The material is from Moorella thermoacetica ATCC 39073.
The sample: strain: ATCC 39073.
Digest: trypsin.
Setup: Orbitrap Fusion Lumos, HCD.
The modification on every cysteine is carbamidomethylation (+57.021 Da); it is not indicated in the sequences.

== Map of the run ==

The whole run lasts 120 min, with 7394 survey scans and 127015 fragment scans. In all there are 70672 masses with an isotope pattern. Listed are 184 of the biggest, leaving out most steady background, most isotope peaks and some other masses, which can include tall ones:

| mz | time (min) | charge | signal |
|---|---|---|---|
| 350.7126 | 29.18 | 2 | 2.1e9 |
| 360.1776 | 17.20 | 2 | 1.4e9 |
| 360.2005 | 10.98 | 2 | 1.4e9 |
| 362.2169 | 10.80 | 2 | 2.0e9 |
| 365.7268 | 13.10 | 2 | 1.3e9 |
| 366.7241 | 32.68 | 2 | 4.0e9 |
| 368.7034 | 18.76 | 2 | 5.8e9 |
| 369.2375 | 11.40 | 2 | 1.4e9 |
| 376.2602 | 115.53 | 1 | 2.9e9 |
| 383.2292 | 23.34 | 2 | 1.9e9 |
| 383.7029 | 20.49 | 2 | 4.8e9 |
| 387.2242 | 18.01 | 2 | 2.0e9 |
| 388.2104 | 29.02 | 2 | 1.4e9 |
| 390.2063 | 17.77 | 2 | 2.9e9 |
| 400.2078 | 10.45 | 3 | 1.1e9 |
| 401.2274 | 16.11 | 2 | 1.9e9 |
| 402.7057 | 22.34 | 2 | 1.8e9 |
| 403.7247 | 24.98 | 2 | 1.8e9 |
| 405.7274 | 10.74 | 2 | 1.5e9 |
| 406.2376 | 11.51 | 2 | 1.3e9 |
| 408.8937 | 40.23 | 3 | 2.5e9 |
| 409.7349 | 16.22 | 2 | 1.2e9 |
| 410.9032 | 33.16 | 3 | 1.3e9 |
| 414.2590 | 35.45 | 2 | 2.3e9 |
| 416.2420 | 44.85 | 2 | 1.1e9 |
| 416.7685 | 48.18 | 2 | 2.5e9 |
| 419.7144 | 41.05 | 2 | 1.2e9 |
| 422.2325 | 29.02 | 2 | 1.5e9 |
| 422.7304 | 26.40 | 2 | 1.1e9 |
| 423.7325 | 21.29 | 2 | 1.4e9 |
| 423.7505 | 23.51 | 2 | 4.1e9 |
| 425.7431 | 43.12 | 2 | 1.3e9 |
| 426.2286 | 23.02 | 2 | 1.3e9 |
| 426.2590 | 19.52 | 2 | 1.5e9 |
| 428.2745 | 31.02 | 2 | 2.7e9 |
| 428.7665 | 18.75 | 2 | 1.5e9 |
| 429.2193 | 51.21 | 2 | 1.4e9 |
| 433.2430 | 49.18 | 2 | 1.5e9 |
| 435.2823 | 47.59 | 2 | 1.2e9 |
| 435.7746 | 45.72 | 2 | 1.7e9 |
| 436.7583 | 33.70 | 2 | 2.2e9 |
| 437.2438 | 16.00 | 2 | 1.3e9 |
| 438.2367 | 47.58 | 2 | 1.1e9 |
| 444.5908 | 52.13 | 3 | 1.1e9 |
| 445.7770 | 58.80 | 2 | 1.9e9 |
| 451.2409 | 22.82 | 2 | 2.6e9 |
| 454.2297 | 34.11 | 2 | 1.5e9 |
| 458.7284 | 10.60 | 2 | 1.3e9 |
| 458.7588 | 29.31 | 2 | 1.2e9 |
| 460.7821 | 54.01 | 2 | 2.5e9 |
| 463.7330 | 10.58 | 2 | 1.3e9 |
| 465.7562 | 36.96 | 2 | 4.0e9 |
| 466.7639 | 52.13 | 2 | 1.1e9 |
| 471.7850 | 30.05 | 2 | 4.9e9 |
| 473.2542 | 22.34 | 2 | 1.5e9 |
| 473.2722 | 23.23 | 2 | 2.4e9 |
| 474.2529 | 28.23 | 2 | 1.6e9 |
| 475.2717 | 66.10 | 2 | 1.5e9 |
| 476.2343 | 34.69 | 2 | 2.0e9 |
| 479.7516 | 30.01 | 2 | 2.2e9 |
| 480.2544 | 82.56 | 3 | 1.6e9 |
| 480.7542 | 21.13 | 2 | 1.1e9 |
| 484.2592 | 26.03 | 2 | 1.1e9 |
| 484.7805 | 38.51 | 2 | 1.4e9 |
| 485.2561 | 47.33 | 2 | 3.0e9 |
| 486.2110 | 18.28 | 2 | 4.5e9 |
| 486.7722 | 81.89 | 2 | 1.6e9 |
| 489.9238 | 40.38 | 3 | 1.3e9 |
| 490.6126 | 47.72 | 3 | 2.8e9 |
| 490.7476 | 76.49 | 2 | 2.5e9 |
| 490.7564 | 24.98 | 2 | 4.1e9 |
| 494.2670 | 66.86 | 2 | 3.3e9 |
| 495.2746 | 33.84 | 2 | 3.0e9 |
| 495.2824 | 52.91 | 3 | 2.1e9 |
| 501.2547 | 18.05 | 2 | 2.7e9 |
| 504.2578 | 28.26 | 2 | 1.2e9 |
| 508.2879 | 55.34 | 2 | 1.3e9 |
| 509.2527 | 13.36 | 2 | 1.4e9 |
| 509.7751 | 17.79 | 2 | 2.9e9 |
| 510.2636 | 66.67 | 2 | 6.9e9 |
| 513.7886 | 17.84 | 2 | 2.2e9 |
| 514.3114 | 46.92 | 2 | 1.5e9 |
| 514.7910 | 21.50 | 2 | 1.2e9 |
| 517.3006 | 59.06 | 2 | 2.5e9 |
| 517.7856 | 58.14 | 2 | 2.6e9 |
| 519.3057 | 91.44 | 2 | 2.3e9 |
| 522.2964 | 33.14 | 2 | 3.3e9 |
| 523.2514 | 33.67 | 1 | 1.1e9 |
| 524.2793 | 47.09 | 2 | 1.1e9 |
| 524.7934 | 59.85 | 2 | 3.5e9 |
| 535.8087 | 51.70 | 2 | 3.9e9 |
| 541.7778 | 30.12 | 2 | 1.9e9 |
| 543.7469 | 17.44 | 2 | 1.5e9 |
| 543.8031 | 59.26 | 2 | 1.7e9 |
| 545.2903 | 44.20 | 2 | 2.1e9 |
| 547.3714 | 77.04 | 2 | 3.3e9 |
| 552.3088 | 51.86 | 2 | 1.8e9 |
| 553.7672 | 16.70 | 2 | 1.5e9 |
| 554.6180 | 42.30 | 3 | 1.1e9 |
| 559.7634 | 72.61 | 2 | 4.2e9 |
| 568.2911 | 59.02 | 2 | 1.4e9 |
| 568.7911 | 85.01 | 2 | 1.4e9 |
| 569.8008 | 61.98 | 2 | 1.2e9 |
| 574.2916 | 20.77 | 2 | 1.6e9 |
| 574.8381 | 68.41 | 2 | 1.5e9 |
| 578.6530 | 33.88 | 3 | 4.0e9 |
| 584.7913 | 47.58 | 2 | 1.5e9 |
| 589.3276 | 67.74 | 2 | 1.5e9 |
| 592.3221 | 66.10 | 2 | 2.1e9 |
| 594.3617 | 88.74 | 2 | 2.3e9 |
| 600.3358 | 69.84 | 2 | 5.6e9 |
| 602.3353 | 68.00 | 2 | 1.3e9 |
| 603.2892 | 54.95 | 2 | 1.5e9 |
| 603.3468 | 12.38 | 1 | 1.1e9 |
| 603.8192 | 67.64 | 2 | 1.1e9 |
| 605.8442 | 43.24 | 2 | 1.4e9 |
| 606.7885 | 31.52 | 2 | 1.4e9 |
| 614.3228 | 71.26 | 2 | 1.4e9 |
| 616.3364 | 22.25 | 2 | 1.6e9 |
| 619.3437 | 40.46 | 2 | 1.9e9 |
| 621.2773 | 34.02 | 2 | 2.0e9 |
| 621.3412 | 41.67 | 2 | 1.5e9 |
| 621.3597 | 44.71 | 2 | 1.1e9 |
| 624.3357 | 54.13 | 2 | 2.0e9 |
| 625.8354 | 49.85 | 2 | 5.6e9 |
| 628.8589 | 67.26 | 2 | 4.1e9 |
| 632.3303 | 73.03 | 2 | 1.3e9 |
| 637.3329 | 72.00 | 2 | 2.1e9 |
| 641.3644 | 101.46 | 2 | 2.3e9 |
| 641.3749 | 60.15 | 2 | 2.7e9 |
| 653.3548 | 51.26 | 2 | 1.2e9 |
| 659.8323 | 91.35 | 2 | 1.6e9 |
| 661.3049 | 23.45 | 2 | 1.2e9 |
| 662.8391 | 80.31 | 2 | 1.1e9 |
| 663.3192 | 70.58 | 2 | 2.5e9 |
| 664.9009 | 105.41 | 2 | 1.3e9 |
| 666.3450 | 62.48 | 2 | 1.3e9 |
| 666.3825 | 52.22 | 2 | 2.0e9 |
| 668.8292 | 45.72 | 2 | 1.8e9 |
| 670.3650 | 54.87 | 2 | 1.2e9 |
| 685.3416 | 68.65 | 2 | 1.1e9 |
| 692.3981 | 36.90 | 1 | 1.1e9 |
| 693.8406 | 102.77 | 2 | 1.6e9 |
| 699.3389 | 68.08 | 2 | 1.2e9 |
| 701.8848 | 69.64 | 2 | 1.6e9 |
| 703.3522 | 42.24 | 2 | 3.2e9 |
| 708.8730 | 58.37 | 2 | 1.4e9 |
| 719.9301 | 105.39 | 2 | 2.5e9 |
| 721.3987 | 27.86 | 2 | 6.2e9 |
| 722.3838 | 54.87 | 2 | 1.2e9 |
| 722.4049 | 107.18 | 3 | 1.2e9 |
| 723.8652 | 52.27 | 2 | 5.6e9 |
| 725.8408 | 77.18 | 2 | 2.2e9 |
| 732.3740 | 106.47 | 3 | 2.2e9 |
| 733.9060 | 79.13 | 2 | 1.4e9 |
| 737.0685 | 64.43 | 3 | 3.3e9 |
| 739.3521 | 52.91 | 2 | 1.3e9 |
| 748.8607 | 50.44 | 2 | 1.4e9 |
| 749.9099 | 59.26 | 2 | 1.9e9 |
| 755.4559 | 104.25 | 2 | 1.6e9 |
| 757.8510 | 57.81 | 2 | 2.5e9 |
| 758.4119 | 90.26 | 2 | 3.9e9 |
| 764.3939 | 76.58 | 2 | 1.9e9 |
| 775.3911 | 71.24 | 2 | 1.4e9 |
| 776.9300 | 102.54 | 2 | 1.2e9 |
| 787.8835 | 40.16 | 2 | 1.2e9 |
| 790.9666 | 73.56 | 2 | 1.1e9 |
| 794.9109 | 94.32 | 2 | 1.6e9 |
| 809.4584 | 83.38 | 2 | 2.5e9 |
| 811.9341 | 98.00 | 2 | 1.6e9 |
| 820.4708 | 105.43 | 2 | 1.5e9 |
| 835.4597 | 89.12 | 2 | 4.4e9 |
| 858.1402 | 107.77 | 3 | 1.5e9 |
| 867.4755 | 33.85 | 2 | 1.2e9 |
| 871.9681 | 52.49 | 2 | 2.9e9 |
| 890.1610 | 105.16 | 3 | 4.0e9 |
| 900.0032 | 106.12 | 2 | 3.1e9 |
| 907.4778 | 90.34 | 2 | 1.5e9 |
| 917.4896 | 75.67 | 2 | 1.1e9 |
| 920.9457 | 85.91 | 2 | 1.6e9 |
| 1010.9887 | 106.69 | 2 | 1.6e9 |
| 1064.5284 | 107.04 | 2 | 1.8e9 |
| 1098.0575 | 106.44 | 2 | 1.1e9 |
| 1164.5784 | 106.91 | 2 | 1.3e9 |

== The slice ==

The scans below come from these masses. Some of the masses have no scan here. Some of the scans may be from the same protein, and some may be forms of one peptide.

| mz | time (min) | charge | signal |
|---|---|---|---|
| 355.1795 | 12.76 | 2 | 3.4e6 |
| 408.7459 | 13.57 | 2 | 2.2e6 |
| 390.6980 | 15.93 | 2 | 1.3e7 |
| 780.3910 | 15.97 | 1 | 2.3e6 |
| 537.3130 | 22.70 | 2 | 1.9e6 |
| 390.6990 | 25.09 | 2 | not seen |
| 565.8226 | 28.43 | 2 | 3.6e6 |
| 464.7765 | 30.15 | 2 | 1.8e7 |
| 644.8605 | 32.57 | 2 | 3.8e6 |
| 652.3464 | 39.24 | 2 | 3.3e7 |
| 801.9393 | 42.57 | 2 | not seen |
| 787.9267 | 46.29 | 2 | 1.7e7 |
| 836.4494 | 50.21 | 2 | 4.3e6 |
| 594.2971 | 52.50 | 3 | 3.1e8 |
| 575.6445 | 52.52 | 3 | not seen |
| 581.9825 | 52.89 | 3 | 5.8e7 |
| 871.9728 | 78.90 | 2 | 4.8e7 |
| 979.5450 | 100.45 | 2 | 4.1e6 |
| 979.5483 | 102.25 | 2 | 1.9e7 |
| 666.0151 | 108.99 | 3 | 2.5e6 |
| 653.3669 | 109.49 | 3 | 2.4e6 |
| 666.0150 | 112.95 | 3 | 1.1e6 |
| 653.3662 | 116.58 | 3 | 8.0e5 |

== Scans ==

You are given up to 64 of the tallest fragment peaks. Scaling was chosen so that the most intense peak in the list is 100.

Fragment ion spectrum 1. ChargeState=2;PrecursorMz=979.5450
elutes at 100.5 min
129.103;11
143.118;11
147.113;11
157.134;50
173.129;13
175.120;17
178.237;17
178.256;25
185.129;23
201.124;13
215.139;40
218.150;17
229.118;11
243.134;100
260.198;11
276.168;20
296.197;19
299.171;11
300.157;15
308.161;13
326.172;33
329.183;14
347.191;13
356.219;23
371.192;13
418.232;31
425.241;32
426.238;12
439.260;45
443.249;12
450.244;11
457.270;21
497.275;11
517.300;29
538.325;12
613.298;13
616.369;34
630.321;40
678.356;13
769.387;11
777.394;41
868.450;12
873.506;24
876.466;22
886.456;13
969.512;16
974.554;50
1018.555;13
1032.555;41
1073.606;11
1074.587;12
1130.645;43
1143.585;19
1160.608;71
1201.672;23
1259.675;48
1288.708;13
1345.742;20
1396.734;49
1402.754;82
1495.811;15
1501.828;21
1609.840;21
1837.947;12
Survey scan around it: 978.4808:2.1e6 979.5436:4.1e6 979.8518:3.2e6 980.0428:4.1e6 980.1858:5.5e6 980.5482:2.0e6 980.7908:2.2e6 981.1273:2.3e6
Peak annotations:
y1: 147.113
y2: 218.150
y3: 347.191
y4: 418.232
y5: 517.300
y6: 616.369
y9: 873.506
y10: 974.554
y12: 1130.645
y13: 1201.672
y14: 1288.708
y15: 1345.742
y16: 1402.754
y17: 1501.828
b2: 243.134
b3: 356.219
b4: 457.270
y1-H2O: 129.103
y2-NH3: 201.124
y3-H2O: 329.183
b4-H2O: 439.260
b5-H2O: 538.325
a2: 215.139
int. VAE: 300.157
int. ELTV: 443.249
Best candidate: IELTVGGSAGVTGTVVVAEAK
Chance of being right: 0.99
From: Copper amine oxidase-like protein (Moth_2343, Q2RG10)
Likely co-fragmented peptide: AIEGMTGLQVVEVNVHVQGVVFPQETR, charge 3, m/z 979.51; its peaks: y1 175.120, b2 185.129, y2 276.168, b4 371.192, y5 630.321, y6 777.394, y9 1032.555, y10 1160.608, y11 1259.675, y12 1396.734, y13 1495.811, y14 1609.840

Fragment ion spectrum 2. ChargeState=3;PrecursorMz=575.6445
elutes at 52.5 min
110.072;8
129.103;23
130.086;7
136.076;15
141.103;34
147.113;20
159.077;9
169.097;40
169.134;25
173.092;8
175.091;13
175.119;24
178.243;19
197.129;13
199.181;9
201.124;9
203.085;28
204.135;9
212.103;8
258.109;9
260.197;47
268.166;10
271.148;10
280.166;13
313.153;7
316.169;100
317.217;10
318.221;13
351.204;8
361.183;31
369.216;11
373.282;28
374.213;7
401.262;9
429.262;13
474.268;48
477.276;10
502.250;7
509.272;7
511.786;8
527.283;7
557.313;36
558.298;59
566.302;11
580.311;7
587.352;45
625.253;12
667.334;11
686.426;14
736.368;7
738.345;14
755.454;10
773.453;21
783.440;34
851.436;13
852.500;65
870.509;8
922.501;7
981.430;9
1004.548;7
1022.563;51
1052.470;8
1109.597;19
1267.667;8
Peak annotations: nothing assigned
Best candidate: none found

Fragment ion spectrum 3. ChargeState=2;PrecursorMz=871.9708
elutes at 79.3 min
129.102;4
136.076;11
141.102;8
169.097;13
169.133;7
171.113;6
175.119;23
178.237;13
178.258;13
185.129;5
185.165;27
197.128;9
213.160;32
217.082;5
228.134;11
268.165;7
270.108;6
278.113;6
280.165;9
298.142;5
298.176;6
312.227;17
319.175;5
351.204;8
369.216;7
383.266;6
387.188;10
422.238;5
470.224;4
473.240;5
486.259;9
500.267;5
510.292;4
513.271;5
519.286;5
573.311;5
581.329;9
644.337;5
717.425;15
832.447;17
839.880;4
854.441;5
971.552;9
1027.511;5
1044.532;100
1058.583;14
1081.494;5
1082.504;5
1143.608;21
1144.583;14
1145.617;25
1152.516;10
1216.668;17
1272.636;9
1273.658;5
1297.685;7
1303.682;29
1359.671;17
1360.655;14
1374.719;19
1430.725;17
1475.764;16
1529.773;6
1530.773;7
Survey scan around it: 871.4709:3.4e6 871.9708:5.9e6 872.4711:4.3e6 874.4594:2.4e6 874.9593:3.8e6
Peak annotations:
y1: 175.119
y9: 971.552
y10: 1058.583
y11: 1145.617
y11²⁺: 573.311
y13: 1303.682
y14: 1374.719
y15: 1475.764
b2: 169.097
b3: 268.165
b4: 369.216
b4-H2O: 351.204
b5-H2O: 422.238
a2: 141.102
int. PVT-H2O: 280.165
int. PVT: 298.176
Best candidate: APVTASASSTPSVIIGER
Chance of being right: 0.99
From: Copper amine oxidase-like protein (Moth_2343, Q2RG10)
Likely co-fragmented peptide: VIVASEVPDDVVSLGSR, charge 2, m/z 871.47; its peaks: b2 213.160, b3 312.227, y3 319.175, b4 383.266, y5 519.286, y7 717.425, y8 832.447, y10 1044.532, y11 1143.608, y12 1272.636, y13 1359.671, y15 1529.773

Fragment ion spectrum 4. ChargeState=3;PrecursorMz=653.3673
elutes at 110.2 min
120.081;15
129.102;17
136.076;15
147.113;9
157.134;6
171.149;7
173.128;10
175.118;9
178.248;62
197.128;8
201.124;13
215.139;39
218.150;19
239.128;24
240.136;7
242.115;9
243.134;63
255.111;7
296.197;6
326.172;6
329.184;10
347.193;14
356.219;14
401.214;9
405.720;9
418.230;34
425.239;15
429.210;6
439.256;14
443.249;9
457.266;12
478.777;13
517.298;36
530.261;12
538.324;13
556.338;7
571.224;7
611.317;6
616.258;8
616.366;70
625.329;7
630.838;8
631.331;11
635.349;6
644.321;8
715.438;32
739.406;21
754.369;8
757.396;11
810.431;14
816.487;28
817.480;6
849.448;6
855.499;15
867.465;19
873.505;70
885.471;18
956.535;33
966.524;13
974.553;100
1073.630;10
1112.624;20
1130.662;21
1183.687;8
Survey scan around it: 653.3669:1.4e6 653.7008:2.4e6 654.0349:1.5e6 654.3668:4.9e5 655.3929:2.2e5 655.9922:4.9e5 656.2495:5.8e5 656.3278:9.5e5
Same neutral mass as scan 1, at another charge, but 10 min later. Shared peaks include that scan's y1, y2, y3, y4, y5, y6, y9 and y10.
Peak annotations:
y1: 147.113
y2: 218.150
y3: 347.193
y4: 418.230
y5: 517.298
y6: 616.366
y7: 715.438
y8: 816.487
y9: 873.505
y10: 974.553
y11: 1073.630
b2: 243.134
b3: 356.219
b4: 457.266
b5: 556.338
b10: 885.471
y1-H2O: 129.102
y2-NH3: 201.124
y3-H2O: 329.184
y9-H2O: 855.499
y10-H2O: 956.535
y10-H2O²⁺: 478.777
y12-H2O: 1112.624
b4-H2O: 439.256
b5-H2O: 538.324
b8-H2O: 739.406
b9-H2O: 810.431
b10-H2O: 867.465
b11-H2O: 966.524
a2: 215.139
int. ELTV: 443.249
Best candidate: IELTVGGSAGVTGTVVVAEAK
Chance of being right: 0.99
From: Copper amine oxidase-like protein (Moth_2343, Q2RG10)

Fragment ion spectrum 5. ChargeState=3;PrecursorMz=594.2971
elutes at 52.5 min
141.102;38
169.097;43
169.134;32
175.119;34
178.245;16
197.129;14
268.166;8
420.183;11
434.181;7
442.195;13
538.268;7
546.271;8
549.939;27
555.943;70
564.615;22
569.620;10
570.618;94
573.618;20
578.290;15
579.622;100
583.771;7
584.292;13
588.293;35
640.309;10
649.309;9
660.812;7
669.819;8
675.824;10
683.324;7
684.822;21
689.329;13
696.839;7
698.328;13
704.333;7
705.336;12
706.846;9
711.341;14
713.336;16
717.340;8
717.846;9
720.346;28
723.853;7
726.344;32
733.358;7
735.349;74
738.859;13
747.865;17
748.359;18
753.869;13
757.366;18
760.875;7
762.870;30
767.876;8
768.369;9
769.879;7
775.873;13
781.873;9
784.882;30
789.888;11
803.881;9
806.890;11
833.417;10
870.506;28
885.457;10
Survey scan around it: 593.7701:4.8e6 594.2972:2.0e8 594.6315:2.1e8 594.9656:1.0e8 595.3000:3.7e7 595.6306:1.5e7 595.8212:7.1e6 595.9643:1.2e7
Peak annotations: nothing assigned
Best candidate: none found

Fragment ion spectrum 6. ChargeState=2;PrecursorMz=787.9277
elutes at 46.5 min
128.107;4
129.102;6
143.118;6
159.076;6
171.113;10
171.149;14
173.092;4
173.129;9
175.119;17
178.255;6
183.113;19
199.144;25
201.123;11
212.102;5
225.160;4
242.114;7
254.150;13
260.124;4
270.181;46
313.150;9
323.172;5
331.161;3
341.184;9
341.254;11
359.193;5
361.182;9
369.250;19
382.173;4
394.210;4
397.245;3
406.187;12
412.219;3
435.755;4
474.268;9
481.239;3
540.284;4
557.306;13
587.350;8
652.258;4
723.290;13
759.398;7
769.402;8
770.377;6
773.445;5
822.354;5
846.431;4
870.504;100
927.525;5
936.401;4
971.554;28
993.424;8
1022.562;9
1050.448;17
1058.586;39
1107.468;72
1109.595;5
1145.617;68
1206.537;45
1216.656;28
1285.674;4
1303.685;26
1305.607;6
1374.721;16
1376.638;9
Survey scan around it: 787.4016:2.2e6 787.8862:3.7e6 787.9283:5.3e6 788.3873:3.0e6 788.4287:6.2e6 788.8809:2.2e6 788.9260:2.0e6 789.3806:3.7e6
Compared with scan 3, the neutral mass is about 168.09 Da lighter. The peaks in common include that scan's y1, y9, y10, y11, y13 and y14. Moved by the same mass: scan 3's b4 to 201.123 (b2 here).
Peak annotations:
y1: 175.119
y3: 361.182
y4: 474.268
y5: 587.350
y7: 773.445
y8: 870.504
y8²⁺: 435.755
y9: 971.554
y10: 1058.586
y11: 1145.617
y12: 1216.656
y13: 1303.685
y14: 1374.721
b2: 201.123
b4: 359.193
y13-H2O: 1285.674
b2-H2O: 183.113
b3-H2O: 254.150
b4-H2O: 341.184
b5-H2O: 412.219
a2: 173.129
int. IG-CO: 143.118
int. AS: 159.076
int. IG: 171.113
int. TA: 173.092
int. TAS-H2O: 242.114
int. TAS: 260.124
int. TASA: 331.161
int. PSVI: 397.245
Best candidate: VTASASSTPSVIIGER
Chance of being right: 0.99
From: Copper amine oxidase-like protein (Moth_2343, Q2RG10)

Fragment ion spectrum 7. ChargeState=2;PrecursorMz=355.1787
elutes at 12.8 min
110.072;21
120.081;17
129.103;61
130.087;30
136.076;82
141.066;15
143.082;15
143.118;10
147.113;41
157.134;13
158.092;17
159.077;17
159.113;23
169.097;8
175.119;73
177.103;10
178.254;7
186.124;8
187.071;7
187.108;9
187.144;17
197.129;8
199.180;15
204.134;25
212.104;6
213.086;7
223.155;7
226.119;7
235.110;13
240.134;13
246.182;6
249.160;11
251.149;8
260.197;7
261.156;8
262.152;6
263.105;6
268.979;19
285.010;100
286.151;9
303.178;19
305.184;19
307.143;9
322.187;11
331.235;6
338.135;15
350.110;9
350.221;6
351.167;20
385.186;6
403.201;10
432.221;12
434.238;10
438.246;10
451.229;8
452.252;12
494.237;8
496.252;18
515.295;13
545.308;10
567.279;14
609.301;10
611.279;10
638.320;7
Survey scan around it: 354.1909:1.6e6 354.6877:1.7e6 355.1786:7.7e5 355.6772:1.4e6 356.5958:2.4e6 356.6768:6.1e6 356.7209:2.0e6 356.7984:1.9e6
Peak annotations:
y1: 147.113
y2: 204.134
y3: 305.184
y4: 452.252
y5: 567.279
y6: 638.320
b2: 143.082
y1-H2O: 129.103
y1-NH3: 130.087
y2-H2O: 186.124
y2-NH3: 187.108
y4-H2O: 434.238
Imm-F: 120.081
Best candidate: AADFTGK
Chance of being right: 0.99
From: Copper amine oxidase-like protein (Moth_2343, Q2RG10)

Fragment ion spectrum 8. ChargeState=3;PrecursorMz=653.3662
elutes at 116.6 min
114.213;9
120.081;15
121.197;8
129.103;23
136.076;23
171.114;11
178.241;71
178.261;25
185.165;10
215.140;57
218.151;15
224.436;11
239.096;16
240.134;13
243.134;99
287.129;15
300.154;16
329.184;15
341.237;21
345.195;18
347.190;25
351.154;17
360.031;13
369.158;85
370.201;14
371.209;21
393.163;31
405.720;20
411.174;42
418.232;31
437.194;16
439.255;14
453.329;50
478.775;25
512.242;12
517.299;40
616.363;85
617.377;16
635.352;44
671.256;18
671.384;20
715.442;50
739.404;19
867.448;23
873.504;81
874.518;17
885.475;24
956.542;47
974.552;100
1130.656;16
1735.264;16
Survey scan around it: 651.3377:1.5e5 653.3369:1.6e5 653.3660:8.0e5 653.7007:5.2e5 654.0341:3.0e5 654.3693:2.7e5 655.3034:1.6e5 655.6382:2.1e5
Same neutral mass as scan 1, at another charge, but 16 min later. Recurring here: scan 1's y2, y3, y4, y5, y6, y9, y10 and y12.
Peak annotations:
y2: 218.151
y3: 347.190
y4: 418.232
y5: 517.299
y6: 616.363
y7: 715.442
y9: 873.504
y10: 974.552
y12: 1130.656
b2: 243.134
b10: 885.475
y1-H2O: 129.103
y3-H2O: 329.184
y10-H2O: 956.542
y10-H2O²⁺: 478.775
b4-H2O: 439.255
b8-H2O: 739.404
b10-H2O: 867.448
a2: 215.140
int. VA: 171.114
int. VAE: 300.154
Best candidate: IELTVGGSAGVTGTVVVAEAK
Chance of being right: 0.99
From: Copper amine oxidase-like protein (Moth_2343, Q2RG10)

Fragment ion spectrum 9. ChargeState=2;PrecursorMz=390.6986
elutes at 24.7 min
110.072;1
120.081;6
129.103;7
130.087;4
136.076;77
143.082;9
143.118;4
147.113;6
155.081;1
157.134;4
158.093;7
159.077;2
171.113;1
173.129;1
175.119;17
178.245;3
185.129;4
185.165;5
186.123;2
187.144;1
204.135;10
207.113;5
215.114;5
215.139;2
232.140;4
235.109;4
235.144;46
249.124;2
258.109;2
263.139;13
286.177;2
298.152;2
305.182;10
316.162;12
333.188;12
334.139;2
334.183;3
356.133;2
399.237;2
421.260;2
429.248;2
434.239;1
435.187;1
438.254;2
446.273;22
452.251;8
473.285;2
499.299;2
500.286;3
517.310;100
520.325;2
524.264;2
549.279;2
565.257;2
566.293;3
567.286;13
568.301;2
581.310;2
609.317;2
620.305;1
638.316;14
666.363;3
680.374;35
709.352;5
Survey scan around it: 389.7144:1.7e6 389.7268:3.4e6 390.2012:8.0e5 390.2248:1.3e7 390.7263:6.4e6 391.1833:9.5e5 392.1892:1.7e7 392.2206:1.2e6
Compared with scan 7, this peptide measures about 71.04 Da heavier. The peaks in common include scan 7's b2, y1, y2, y3, y4 and y6.
Peak annotations:
y1: 147.113
y2: 204.135
y3: 305.182
y4: 452.251
y6: 638.316
y7: 709.352
b2: 143.082
y1-H2O: 129.103
y1-NH3: 130.087
y4-H2O: 434.239
y6-H2O: 620.305
a3: 186.123
Imm-F: 120.081
Best candidate: AAADFTGK
Chance of being right: 0.99
From: Copper amine oxidase-like protein (Moth_2343, Q2RG10)

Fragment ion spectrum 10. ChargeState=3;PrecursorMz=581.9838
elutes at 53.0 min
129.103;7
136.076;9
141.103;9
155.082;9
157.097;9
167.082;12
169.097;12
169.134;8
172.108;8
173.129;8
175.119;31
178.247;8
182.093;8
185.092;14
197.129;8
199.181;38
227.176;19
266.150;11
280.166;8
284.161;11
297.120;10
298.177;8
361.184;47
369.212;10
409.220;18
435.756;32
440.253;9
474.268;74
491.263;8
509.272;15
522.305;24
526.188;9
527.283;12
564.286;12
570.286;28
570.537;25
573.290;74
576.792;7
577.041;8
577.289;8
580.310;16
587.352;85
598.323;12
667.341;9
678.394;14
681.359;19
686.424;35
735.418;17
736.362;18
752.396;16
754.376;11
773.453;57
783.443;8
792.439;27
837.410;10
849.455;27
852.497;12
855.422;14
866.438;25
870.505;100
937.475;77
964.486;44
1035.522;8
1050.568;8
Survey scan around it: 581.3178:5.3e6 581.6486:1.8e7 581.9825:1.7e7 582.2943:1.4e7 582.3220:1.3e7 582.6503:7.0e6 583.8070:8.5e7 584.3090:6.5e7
Peak annotations:
y1: 175.119
y3: 361.184
y4: 474.268
y5: 587.352
y6: 686.424
y7: 773.453
y8: 870.505
y8²⁺: 435.756
b2: 169.097
b4: 369.212
b5: 440.253
b6: 527.283
b7: 598.323
y8-H2O: 852.497
b6-H2O: 509.272
b7-H2O: 580.310
b8-H2O: 667.341
b9-H2O: 754.376
b10-H2O: 855.422
a2: 141.103
int. PS-CO: 157.097
int. PS-H2O: 167.082
int. PV-CO: 169.134
int. PS: 185.092
int. PV: 197.129
int. II-CO: 199.181
int. II: 227.176
int. PSV-H2O: 266.150
int. PVT-H2O: 280.166
int. PSV: 284.161
int. PVT: 298.177
Best candidate: APVTASASSTPSVIIGER via the M+1 peak
Chance of being right: 0.99
From: Copper amine oxidase-like protein (Moth_2343, Q2RG10)

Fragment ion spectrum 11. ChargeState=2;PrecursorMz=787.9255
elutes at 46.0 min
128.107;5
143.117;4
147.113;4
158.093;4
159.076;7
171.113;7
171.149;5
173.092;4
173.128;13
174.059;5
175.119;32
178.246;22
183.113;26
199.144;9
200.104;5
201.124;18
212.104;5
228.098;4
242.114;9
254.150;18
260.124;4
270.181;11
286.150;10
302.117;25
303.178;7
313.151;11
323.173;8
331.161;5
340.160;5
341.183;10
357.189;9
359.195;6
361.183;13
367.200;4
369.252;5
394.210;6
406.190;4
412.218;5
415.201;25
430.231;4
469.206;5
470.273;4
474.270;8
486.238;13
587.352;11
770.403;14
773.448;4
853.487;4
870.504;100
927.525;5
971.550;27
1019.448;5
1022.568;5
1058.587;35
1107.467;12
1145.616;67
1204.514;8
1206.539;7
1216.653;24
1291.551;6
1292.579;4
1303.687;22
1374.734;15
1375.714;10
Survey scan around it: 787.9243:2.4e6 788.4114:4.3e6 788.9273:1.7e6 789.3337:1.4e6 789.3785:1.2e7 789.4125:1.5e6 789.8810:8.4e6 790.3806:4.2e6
The same precursor as scan 6. Shared peaks include that scan's y7, y8, y9, y10, y11, y12, y13 and y14.
Peak annotations:
y1: 175.119
y3: 361.183
y4: 474.270
y5: 587.352
y7: 773.448
y8: 870.504
y9: 971.550
y10: 1058.587
y11: 1145.616
y12: 1216.653
y13: 1303.687
y14: 1374.734
b2: 201.124
b4: 359.195
b5: 430.231
y1-NH3: 158.093
y2-H2O: 286.150
y8-NH3: 853.487
b2-H2O: 183.113
b3-H2O: 254.150
b4-H2O: 341.183
b5-H2O: 412.218
a2: 173.128
int. IG-CO: 143.117
int. AS: 159.076
int. IG: 171.113
int. TA: 173.092
int. TAS-H2O: 242.114
int. TAS: 260.124
int. TASA: 331.161
Best candidate: VTASASSTPSVIIGER
Chance of being right: 0.99
From: Copper amine oxidase-like protein (Moth_2343, Q2RG10)

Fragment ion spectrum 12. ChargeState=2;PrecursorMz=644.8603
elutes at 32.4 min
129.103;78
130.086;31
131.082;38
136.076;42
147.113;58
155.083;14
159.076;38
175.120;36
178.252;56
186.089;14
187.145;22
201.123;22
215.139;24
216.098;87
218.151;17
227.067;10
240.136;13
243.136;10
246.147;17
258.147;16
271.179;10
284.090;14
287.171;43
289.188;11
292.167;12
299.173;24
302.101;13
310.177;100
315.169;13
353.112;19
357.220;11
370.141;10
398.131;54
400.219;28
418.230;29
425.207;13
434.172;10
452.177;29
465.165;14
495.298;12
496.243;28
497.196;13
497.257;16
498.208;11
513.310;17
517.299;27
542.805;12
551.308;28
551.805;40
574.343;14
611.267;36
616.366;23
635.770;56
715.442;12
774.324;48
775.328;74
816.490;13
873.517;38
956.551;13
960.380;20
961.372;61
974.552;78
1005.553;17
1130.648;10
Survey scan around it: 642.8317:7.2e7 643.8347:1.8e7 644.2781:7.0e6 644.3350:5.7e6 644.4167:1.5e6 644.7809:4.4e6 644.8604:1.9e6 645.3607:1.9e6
Compared with scan 1, this peptide measures about 669.37 Da lighter. Recurring here: scan 1's y1, y2, y4, y5, y6, y9, y10 and y12.
Peak annotations:
y1: 147.113
y2: 218.151
y4: 418.230
y5: 517.299
y6: 616.366
y7: 715.442
y8: 816.490
y9: 873.517
y10: 974.552
y12: 1130.648
b2: 159.076
b3: 216.098
b4: 315.169
y1-H2O: 129.103
y1-NH3: 130.086
y2-NH3: 201.123
y4-H2O: 400.219
y10-H2O: 956.551
a2: 131.082
a4: 287.171
int. GVT-H2O: 240.136
int. GVT: 258.147
Best candidate: SAGVTGTVVVAEAK
Chance of being right: 0.98
From: Copper amine oxidase-like protein (Moth_2343, Q2RG10)

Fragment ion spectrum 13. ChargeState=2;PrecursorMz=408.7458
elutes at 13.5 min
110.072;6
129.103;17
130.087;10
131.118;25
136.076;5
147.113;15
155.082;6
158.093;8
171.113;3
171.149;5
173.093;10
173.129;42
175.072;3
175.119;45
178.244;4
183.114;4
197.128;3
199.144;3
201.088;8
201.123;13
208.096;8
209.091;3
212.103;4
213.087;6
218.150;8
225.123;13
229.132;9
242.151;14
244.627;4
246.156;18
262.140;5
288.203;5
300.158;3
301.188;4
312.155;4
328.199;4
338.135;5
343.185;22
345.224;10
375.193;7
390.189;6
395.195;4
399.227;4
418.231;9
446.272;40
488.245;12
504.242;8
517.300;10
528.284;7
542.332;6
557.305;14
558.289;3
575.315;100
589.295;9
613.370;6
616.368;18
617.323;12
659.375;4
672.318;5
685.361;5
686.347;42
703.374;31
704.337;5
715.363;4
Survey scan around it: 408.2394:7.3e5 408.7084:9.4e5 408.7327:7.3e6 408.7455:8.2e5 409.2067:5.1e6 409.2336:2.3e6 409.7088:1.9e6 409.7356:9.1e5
Relative to scan 12, this peptide measures about 472.23 Da lighter. Recurring here: scan 12's y1, y2, y4, y5 and y6.
Peak annotations:
y1: 147.113
y2: 218.150
y4: 418.231
y5: 517.300
y6: 616.368
b2: 201.123
y1-H2O: 129.103
y1-NH3: 130.087
b2-H2O: 183.114
a2: 173.129
Best candidate: TVVVAEAK
Chance of being right: 0.85
From: Copper amine oxidase-like protein (Moth_2343, Q2RG10)

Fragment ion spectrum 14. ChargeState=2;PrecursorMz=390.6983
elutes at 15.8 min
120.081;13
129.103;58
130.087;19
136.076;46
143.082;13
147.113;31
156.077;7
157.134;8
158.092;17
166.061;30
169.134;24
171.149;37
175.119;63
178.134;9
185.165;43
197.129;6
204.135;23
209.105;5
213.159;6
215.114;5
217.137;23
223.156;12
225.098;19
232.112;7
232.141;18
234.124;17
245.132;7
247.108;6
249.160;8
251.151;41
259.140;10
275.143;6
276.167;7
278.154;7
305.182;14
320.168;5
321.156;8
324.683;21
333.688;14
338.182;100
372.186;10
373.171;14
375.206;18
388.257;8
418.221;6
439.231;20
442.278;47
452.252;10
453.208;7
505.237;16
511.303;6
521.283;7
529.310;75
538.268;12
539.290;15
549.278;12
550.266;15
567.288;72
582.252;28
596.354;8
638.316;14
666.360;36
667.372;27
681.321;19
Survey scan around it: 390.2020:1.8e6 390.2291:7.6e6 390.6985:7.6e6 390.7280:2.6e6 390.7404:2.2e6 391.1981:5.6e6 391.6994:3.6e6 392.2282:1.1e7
The same precursor as scan 9, but 9 min earlier. The peaks in common include scan 9's b2, y1, y2, y3, y4 and y6.
Peak annotations:
y1: 147.113
y2: 204.135
y3: 305.182
y4: 452.252
y6: 638.316
b2: 143.082
y1-H2O: 129.103
y1-NH3: 130.087
Imm-F: 120.081
Best candidate: AAADFTGK
Chance of being right: 0.90
From: Copper amine oxidase-like protein (Moth_2343, Q2RG10)

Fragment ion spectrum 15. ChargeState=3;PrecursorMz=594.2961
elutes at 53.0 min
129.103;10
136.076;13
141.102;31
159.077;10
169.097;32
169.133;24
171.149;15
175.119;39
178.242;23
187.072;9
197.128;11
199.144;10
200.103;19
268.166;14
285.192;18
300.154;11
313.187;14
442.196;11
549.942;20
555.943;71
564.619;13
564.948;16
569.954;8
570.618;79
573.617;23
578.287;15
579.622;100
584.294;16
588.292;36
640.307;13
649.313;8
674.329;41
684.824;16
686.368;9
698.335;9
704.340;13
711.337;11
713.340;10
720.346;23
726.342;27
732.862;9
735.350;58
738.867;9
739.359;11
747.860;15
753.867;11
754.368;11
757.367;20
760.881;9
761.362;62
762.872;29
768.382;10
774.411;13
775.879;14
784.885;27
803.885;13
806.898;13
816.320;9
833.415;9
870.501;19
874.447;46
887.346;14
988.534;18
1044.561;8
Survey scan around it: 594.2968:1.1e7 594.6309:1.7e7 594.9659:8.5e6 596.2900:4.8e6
Peak annotations: nothing assigned
Best candidate: not identified

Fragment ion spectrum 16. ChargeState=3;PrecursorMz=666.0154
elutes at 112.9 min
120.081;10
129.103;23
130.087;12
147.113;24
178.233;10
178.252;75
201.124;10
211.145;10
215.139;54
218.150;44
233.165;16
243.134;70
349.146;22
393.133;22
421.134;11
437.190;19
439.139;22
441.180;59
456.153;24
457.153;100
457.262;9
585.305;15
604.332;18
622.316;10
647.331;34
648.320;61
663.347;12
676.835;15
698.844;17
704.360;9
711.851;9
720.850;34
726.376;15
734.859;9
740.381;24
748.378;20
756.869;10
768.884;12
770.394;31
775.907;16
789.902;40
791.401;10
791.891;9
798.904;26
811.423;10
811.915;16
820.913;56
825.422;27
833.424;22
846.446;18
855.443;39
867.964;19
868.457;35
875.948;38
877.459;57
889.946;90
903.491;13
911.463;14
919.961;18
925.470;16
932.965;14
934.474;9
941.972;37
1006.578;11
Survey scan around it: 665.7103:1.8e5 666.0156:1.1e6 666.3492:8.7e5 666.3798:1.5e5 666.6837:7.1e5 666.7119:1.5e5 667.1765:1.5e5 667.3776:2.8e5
Peak annotations:
y1: 147.113
y2: 218.150
y9: 911.463
y16²⁺: 720.850
y17²⁺: 770.394
y18²⁺: 820.913
y19²⁺: 877.459
y19³⁺: 585.305
y20²⁺: 941.972
b2: 243.134
b4: 457.262
y1-H2O: 129.103
y1-NH3: 130.087
y2-NH3: 201.124
y16-H2O²⁺: 711.851
y18-H2O²⁺: 811.915
y19-H2O²⁺: 868.457
y20-H2O²⁺: 932.965
a2: 215.139
Best candidate: IELTVGGSAGVTGTVVVAEAK with a calcium ion in place of two protons (+37.947 Da) (unlocalised)
Chance of being right: 0.40
From: Copper amine oxidase-like protein (Moth_2343, Q2RG10), if the peptide is right

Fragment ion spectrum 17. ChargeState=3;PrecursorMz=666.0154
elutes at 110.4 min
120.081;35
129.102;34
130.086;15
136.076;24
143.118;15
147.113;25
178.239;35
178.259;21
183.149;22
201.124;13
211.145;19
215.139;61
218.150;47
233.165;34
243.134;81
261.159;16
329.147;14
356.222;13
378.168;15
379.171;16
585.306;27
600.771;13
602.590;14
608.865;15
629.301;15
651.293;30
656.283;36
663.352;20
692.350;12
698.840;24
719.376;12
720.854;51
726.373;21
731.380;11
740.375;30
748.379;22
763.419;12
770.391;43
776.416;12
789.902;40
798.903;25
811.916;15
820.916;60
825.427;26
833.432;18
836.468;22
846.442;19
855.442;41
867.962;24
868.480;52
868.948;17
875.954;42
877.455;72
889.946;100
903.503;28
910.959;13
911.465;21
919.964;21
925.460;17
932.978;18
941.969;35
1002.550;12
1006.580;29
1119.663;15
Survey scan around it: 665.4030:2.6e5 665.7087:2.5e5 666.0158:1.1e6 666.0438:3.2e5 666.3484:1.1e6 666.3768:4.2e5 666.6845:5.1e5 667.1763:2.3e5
Peak annotations:
y1: 147.113
y2: 218.150
y15²⁺: 692.350
y16²⁺: 720.854
y17²⁺: 770.391
y18²⁺: 820.916
y19²⁺: 877.455
y19³⁺: 585.306
y20²⁺: 941.969
b2: 243.134
b3: 356.222
y1-H2O: 129.102
y1-NH3: 130.086
y2-NH3: 201.124
y18-H2O²⁺: 811.916
y19-NH3²⁺: 868.948
y20-H2O²⁺: 932.978
a2: 215.139
Best candidate: IELTVGGSAGVTGTVVVAEAK, carrying a calcium ion in place of two protons (+37.947 Da) at an undetermined site
Chance of being right: 0.40
From: Copper amine oxidase-like protein (Moth_2343, Q2RG10), if the peptide is right

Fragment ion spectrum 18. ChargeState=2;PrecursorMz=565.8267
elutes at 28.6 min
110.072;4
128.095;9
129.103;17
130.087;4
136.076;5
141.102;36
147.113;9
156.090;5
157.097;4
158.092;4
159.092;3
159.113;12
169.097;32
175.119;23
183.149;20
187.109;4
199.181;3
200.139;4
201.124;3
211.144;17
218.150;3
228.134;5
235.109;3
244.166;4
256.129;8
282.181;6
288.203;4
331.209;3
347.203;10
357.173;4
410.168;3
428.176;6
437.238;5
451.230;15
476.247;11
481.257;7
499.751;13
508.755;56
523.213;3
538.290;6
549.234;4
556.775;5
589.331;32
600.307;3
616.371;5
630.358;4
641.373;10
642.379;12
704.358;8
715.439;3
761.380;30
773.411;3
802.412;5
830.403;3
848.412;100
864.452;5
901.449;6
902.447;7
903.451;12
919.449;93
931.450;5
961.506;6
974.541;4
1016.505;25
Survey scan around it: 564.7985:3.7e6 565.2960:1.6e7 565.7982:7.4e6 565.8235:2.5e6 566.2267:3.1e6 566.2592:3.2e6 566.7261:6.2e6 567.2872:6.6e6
Peak annotations:
y1: 147.113
y2: 218.150
y6: 616.371
y7: 715.439
y10: 974.541
b2: 157.097
y1-NH3: 130.087
y2-H2O: 200.139
y2-NH3: 201.124
a2: 129.103
Best candidate: GVTGTVVVAEAK
Chance of being right: 0.50
From: Copper amine oxidase-like protein (Moth_2343, Q2RG10), if the peptide is right

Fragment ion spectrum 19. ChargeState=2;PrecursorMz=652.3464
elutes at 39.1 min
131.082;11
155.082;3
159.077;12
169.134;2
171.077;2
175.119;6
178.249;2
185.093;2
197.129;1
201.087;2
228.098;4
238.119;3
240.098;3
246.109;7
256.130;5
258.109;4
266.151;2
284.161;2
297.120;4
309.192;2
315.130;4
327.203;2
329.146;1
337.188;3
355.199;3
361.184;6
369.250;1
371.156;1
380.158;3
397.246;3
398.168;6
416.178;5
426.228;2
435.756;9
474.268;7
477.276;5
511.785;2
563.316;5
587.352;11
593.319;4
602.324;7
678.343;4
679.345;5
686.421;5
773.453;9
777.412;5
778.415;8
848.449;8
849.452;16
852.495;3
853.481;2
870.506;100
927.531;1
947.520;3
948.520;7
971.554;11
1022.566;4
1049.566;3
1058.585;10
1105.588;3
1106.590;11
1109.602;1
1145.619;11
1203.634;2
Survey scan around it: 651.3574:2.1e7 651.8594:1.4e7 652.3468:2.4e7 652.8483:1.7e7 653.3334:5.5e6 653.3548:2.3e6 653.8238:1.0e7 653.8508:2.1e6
Compared with scan 11, the neutral mass is about 271.16 Da lighter. Recurring here: that scan's y3, y4, y5, y7, y8, y9, y10 and y11. Moved by the same mass: scan 11's b5 to 159.077 (b2 here).
Peak annotations:
y1: 175.119
y3: 361.184
y4: 474.268
y5: 587.352
y6: 686.421
y7: 773.453
y8: 870.506
y8²⁺: 435.756
y9: 971.554
y10: 1058.585
y11: 1145.619
b2: 159.077
b3: 246.109
y8-H2O: 852.495
y8-NH3: 853.481
y9-H2O²⁺: 477.276
b3-H2O: 228.098
b4-H2O: 315.130
b5-H2O: 416.178
a2: 131.082
int. PS: 185.093
int. PSV-H2O: 266.151
int. PSV: 284.161
int. PSVI: 397.246
Best candidate: SASSTPSVIIGER
Chance of being right: 0.99
From: Copper amine oxidase-like protein (Moth_2343, Q2RG10)

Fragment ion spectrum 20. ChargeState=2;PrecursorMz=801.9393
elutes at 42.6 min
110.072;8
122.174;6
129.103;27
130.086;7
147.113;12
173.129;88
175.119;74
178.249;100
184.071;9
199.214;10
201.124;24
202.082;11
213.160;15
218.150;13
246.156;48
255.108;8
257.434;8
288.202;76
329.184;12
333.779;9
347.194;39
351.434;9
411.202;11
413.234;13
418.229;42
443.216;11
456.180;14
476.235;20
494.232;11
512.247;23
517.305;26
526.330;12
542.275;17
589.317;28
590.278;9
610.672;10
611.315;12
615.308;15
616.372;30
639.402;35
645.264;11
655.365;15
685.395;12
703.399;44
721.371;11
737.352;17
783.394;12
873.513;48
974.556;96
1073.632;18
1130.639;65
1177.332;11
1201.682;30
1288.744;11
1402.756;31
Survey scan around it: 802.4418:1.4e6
Relative to scan 12, the neutral mass is about 314.16 Da heavier. Recurring here: scan 12's y1, y2, y4, y5, y6, y9, y10 and y12.
Peak annotations:
y1: 147.113
y2: 218.150
y3: 347.194
y4: 418.229
y5: 517.305
y6: 616.372
y9: 873.513
y10: 974.556
y11: 1073.632
y12: 1130.639
y13: 1201.682
y16: 1402.756
b2: 201.124
y1-H2O: 129.103
y1-NH3: 130.086
y3-H2O: 329.184
b7-H2O: 512.247
b8-H2O: 611.315
a2: 173.129
int. GGS-H2O: 184.071
int. GGS: 202.082
Best candidate: TVGGSAGVTGTVVVAEAK
Chance of being right: 0.99
From: Copper amine oxidase-like protein (Moth_2343, Q2RG10)

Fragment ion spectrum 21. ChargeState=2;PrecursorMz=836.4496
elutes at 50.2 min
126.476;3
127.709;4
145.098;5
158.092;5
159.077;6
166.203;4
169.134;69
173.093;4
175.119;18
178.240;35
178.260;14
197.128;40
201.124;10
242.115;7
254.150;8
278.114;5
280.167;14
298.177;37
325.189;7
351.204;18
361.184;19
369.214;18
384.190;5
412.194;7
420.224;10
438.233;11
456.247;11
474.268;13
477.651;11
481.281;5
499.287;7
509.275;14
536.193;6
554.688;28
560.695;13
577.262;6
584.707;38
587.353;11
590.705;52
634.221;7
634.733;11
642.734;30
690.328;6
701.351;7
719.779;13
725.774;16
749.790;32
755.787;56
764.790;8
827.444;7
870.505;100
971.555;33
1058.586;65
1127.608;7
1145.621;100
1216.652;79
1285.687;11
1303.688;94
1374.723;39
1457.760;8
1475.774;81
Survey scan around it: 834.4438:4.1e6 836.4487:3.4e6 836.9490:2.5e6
Relative to scan 3, the neutral mass is about 71.04 Da lighter. The peaks in common include scan 3's y1, y9, y10, y11, y13, y14 and y15. Moved by the same mass: scan 3's b3 to 197.128 (b2 here), b4 to 298.177 (b3 here).
Peak annotations:
y1: 175.119
y3: 361.184
y4: 474.268
y5: 587.353
y8: 870.505
y9: 971.555
y10: 1058.586
y11: 1145.621
y12: 1216.652
y13: 1303.688
y14: 1374.723
y15: 1475.774
b2: 197.128
b3: 298.177
b4: 369.214
b5: 456.247
b8: 701.351
y1-NH3: 158.092
y11-H2O: 1127.608
y13-H2O: 1285.687
y15-H2O: 1457.760
b3-H2O: 280.167
b4-H2O: 351.204
b5-H2O: 438.233
b6-H2O: 509.275
a2: 169.134
precursor-H2O²⁺: 827.444
int. TA-CO: 145.098
int. AS: 159.077
int. TA: 173.093
int. VT: 201.124
Best candidate: PVTASASSTPSVIIGER
Chance of being right: 0.99
From: Copper amine oxidase-like protein (Moth_2343, Q2RG10)

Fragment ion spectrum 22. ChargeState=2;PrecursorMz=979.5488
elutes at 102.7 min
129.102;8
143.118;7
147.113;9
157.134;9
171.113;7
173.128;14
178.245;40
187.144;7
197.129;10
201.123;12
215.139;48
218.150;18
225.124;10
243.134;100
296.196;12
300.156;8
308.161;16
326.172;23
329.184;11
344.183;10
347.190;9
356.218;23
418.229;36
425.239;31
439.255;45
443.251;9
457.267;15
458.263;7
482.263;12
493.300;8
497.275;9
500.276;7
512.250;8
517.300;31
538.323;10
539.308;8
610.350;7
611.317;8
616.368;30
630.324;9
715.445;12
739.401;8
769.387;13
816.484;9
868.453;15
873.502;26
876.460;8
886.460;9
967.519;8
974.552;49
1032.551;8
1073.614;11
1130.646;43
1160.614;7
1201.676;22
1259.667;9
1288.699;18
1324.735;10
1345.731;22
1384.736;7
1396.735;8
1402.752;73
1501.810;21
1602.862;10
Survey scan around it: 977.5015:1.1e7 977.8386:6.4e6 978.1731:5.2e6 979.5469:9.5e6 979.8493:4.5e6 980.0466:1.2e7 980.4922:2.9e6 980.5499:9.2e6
Same neutral mass as scan 4, at another charge, but 7 min earlier. The peaks in common include scan 4's y4, y5, y6, y7, y8, y9, y10 and y11.
Peak annotations:
y1: 147.113
y2: 218.150
y3: 347.190
y4: 418.229
y5: 517.300
y6: 616.368
y7: 715.445
y8: 816.484
y9: 873.502
y10: 974.552
y11: 1073.614
y12: 1130.646
y13: 1201.676
y14: 1288.699
y15: 1345.731
y16: 1402.752
y17: 1501.810
y18: 1602.862
b2: 243.134
b3: 356.218
b4: 457.267
y1-H2O: 129.102
y2-NH3: 201.123
y3-H2O: 329.184
y5-NH3: 500.276
y16-H2O: 1384.736
b2-H2O: 225.124
b4-H2O: 439.255
b5-H2O: 538.323
b8-H2O: 739.401
b15-H2O: 1324.735
a2: 215.139
int. VA-CO: 143.118
int. VA: 171.113
int. VAE: 300.156
int. ELT-H2O: 326.172
int. ELT: 344.183
int. ELTV: 443.251
Best candidate: IELTVGGSAGVTGTVVVAEAK
Chance of being right: 0.99
From: Copper amine oxidase-like protein (Moth_2343, Q2RG10)

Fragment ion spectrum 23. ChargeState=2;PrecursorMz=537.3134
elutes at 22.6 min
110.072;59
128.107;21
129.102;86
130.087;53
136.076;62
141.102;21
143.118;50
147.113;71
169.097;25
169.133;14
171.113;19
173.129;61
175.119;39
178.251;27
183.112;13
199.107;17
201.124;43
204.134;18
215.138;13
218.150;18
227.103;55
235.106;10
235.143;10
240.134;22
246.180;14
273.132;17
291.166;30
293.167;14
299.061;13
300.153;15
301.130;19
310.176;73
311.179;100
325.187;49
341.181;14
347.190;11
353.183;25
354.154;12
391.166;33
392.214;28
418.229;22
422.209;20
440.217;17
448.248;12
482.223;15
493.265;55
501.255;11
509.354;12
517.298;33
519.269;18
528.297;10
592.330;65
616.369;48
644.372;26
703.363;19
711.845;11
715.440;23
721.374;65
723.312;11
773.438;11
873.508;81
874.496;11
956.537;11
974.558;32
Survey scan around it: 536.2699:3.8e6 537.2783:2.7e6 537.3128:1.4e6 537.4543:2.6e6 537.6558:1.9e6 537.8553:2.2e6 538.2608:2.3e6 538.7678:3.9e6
Compared with scan 12, this peptide measures about 215.09 Da lighter. The peaks in common include that scan's y1, y2, y4, y5, y6, y7, y9 and y10.
Peak annotations:
y1: 147.113
y2: 218.150
y3: 347.190
y4: 418.229
y5: 517.298
y6: 616.369
y7: 715.440
y9: 873.508
y10: 974.558
b2: 201.124
y1-H2O: 129.102
y1-NH3: 130.087
y10-H2O: 956.537
b2-H2O: 183.112
b3-H2O: 240.134
b4-H2O: 341.181
a2: 173.129
int. VAE: 300.153
Best candidate: VTGTVVVAEAK
Chance of being right: 0.99
From: Copper amine oxidase-like protein (Moth_2343, Q2RG10)

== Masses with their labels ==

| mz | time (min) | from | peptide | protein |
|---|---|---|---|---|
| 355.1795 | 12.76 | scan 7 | AADFTGK | Copper amine oxidase-like protein (Q2RG10) |
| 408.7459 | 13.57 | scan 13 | TVVVAEAK | Copper amine oxidase-like protein (Q2RG10) |
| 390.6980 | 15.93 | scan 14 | AAADFTGK | Copper amine oxidase-like protein (Q2RG10) |
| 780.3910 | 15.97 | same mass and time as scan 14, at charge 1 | AAADFTGK | Copper amine oxidase-like protein (Q2RG10) |
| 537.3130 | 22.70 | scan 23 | VTGTVVVAEAK | Copper amine oxidase-like protein (Q2RG10) |
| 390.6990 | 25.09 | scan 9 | AAADFTGK | Copper amine oxidase-like protein (Q2RG10) |
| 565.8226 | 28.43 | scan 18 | GVTGTVVVAEAK (only a guess) | Copper amine oxidase-like protein (Q2RG10), if the peptide is right |
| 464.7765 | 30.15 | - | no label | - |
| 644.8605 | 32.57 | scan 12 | SAGVTGTVVVAEAK | Copper amine oxidase-like protein (Q2RG10) |
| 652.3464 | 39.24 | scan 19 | SASSTPSVIIGER | Copper amine oxidase-like protein (Q2RG10) |
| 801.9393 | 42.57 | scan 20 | TVGGSAGVTGTVVVAEAK | Copper amine oxidase-like protein (Q2RG10) |
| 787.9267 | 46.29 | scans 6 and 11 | VTASASSTPSVIIGER | Copper amine oxidase-like protein (Q2RG10) |
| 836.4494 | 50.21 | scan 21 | PVTASASSTPSVIIGER | Copper amine oxidase-like protein (Q2RG10) |
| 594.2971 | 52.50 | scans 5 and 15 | no label | - |
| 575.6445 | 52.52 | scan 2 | no label | - |
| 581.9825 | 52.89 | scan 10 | APVTASASSTPSVIIGER via the M+1 peak | Copper amine oxidase-like protein (Q2RG10) |
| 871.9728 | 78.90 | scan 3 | APVTASASSTPSVIIGER | Copper amine oxidase-like protein (Q2RG10) |
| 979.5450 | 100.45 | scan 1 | IELTVGGSAGVTGTVVVAEAK | Copper amine oxidase-like protein (Q2RG10) |
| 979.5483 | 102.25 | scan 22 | IELTVGGSAGVTGTVVVAEAK | Copper amine oxidase-like protein (Q2RG10) |
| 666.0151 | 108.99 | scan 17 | IELTVGGSAGVTGTVVVAEAK, carrying a calcium ion in place of two protons (+37.947 Da) at an undetermined site (only a guess) | Copper amine oxidase-like protein (Q2RG10), if the peptide is right |
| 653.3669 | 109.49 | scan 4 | IELTVGGSAGVTGTVVVAEAK | Copper amine oxidase-like protein (Q2RG10) |
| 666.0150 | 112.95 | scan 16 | IELTVGGSAGVTGTVVVAEAK + a calcium ion in place of two protons (+37.947 Da) (site open) (only a guess) | Copper amine oxidase-like protein (Q2RG10), if the peptide is right |
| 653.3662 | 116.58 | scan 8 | IELTVGGSAGVTGTVVVAEAK | Copper amine oxidase-like protein (Q2RG10) |

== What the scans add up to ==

- Scans 1, 3, 4, 6, 7, 8, 9, 10, 11, 12, 13, 14, 19, 20, 21, 22 and 23: 11 peptides of Copper amine oxidase-like protein (Moth_2343, Q2RG10). These scans cover residues 427-473 of its 751 residues. Scans 16, 17 and 18 may belong here too.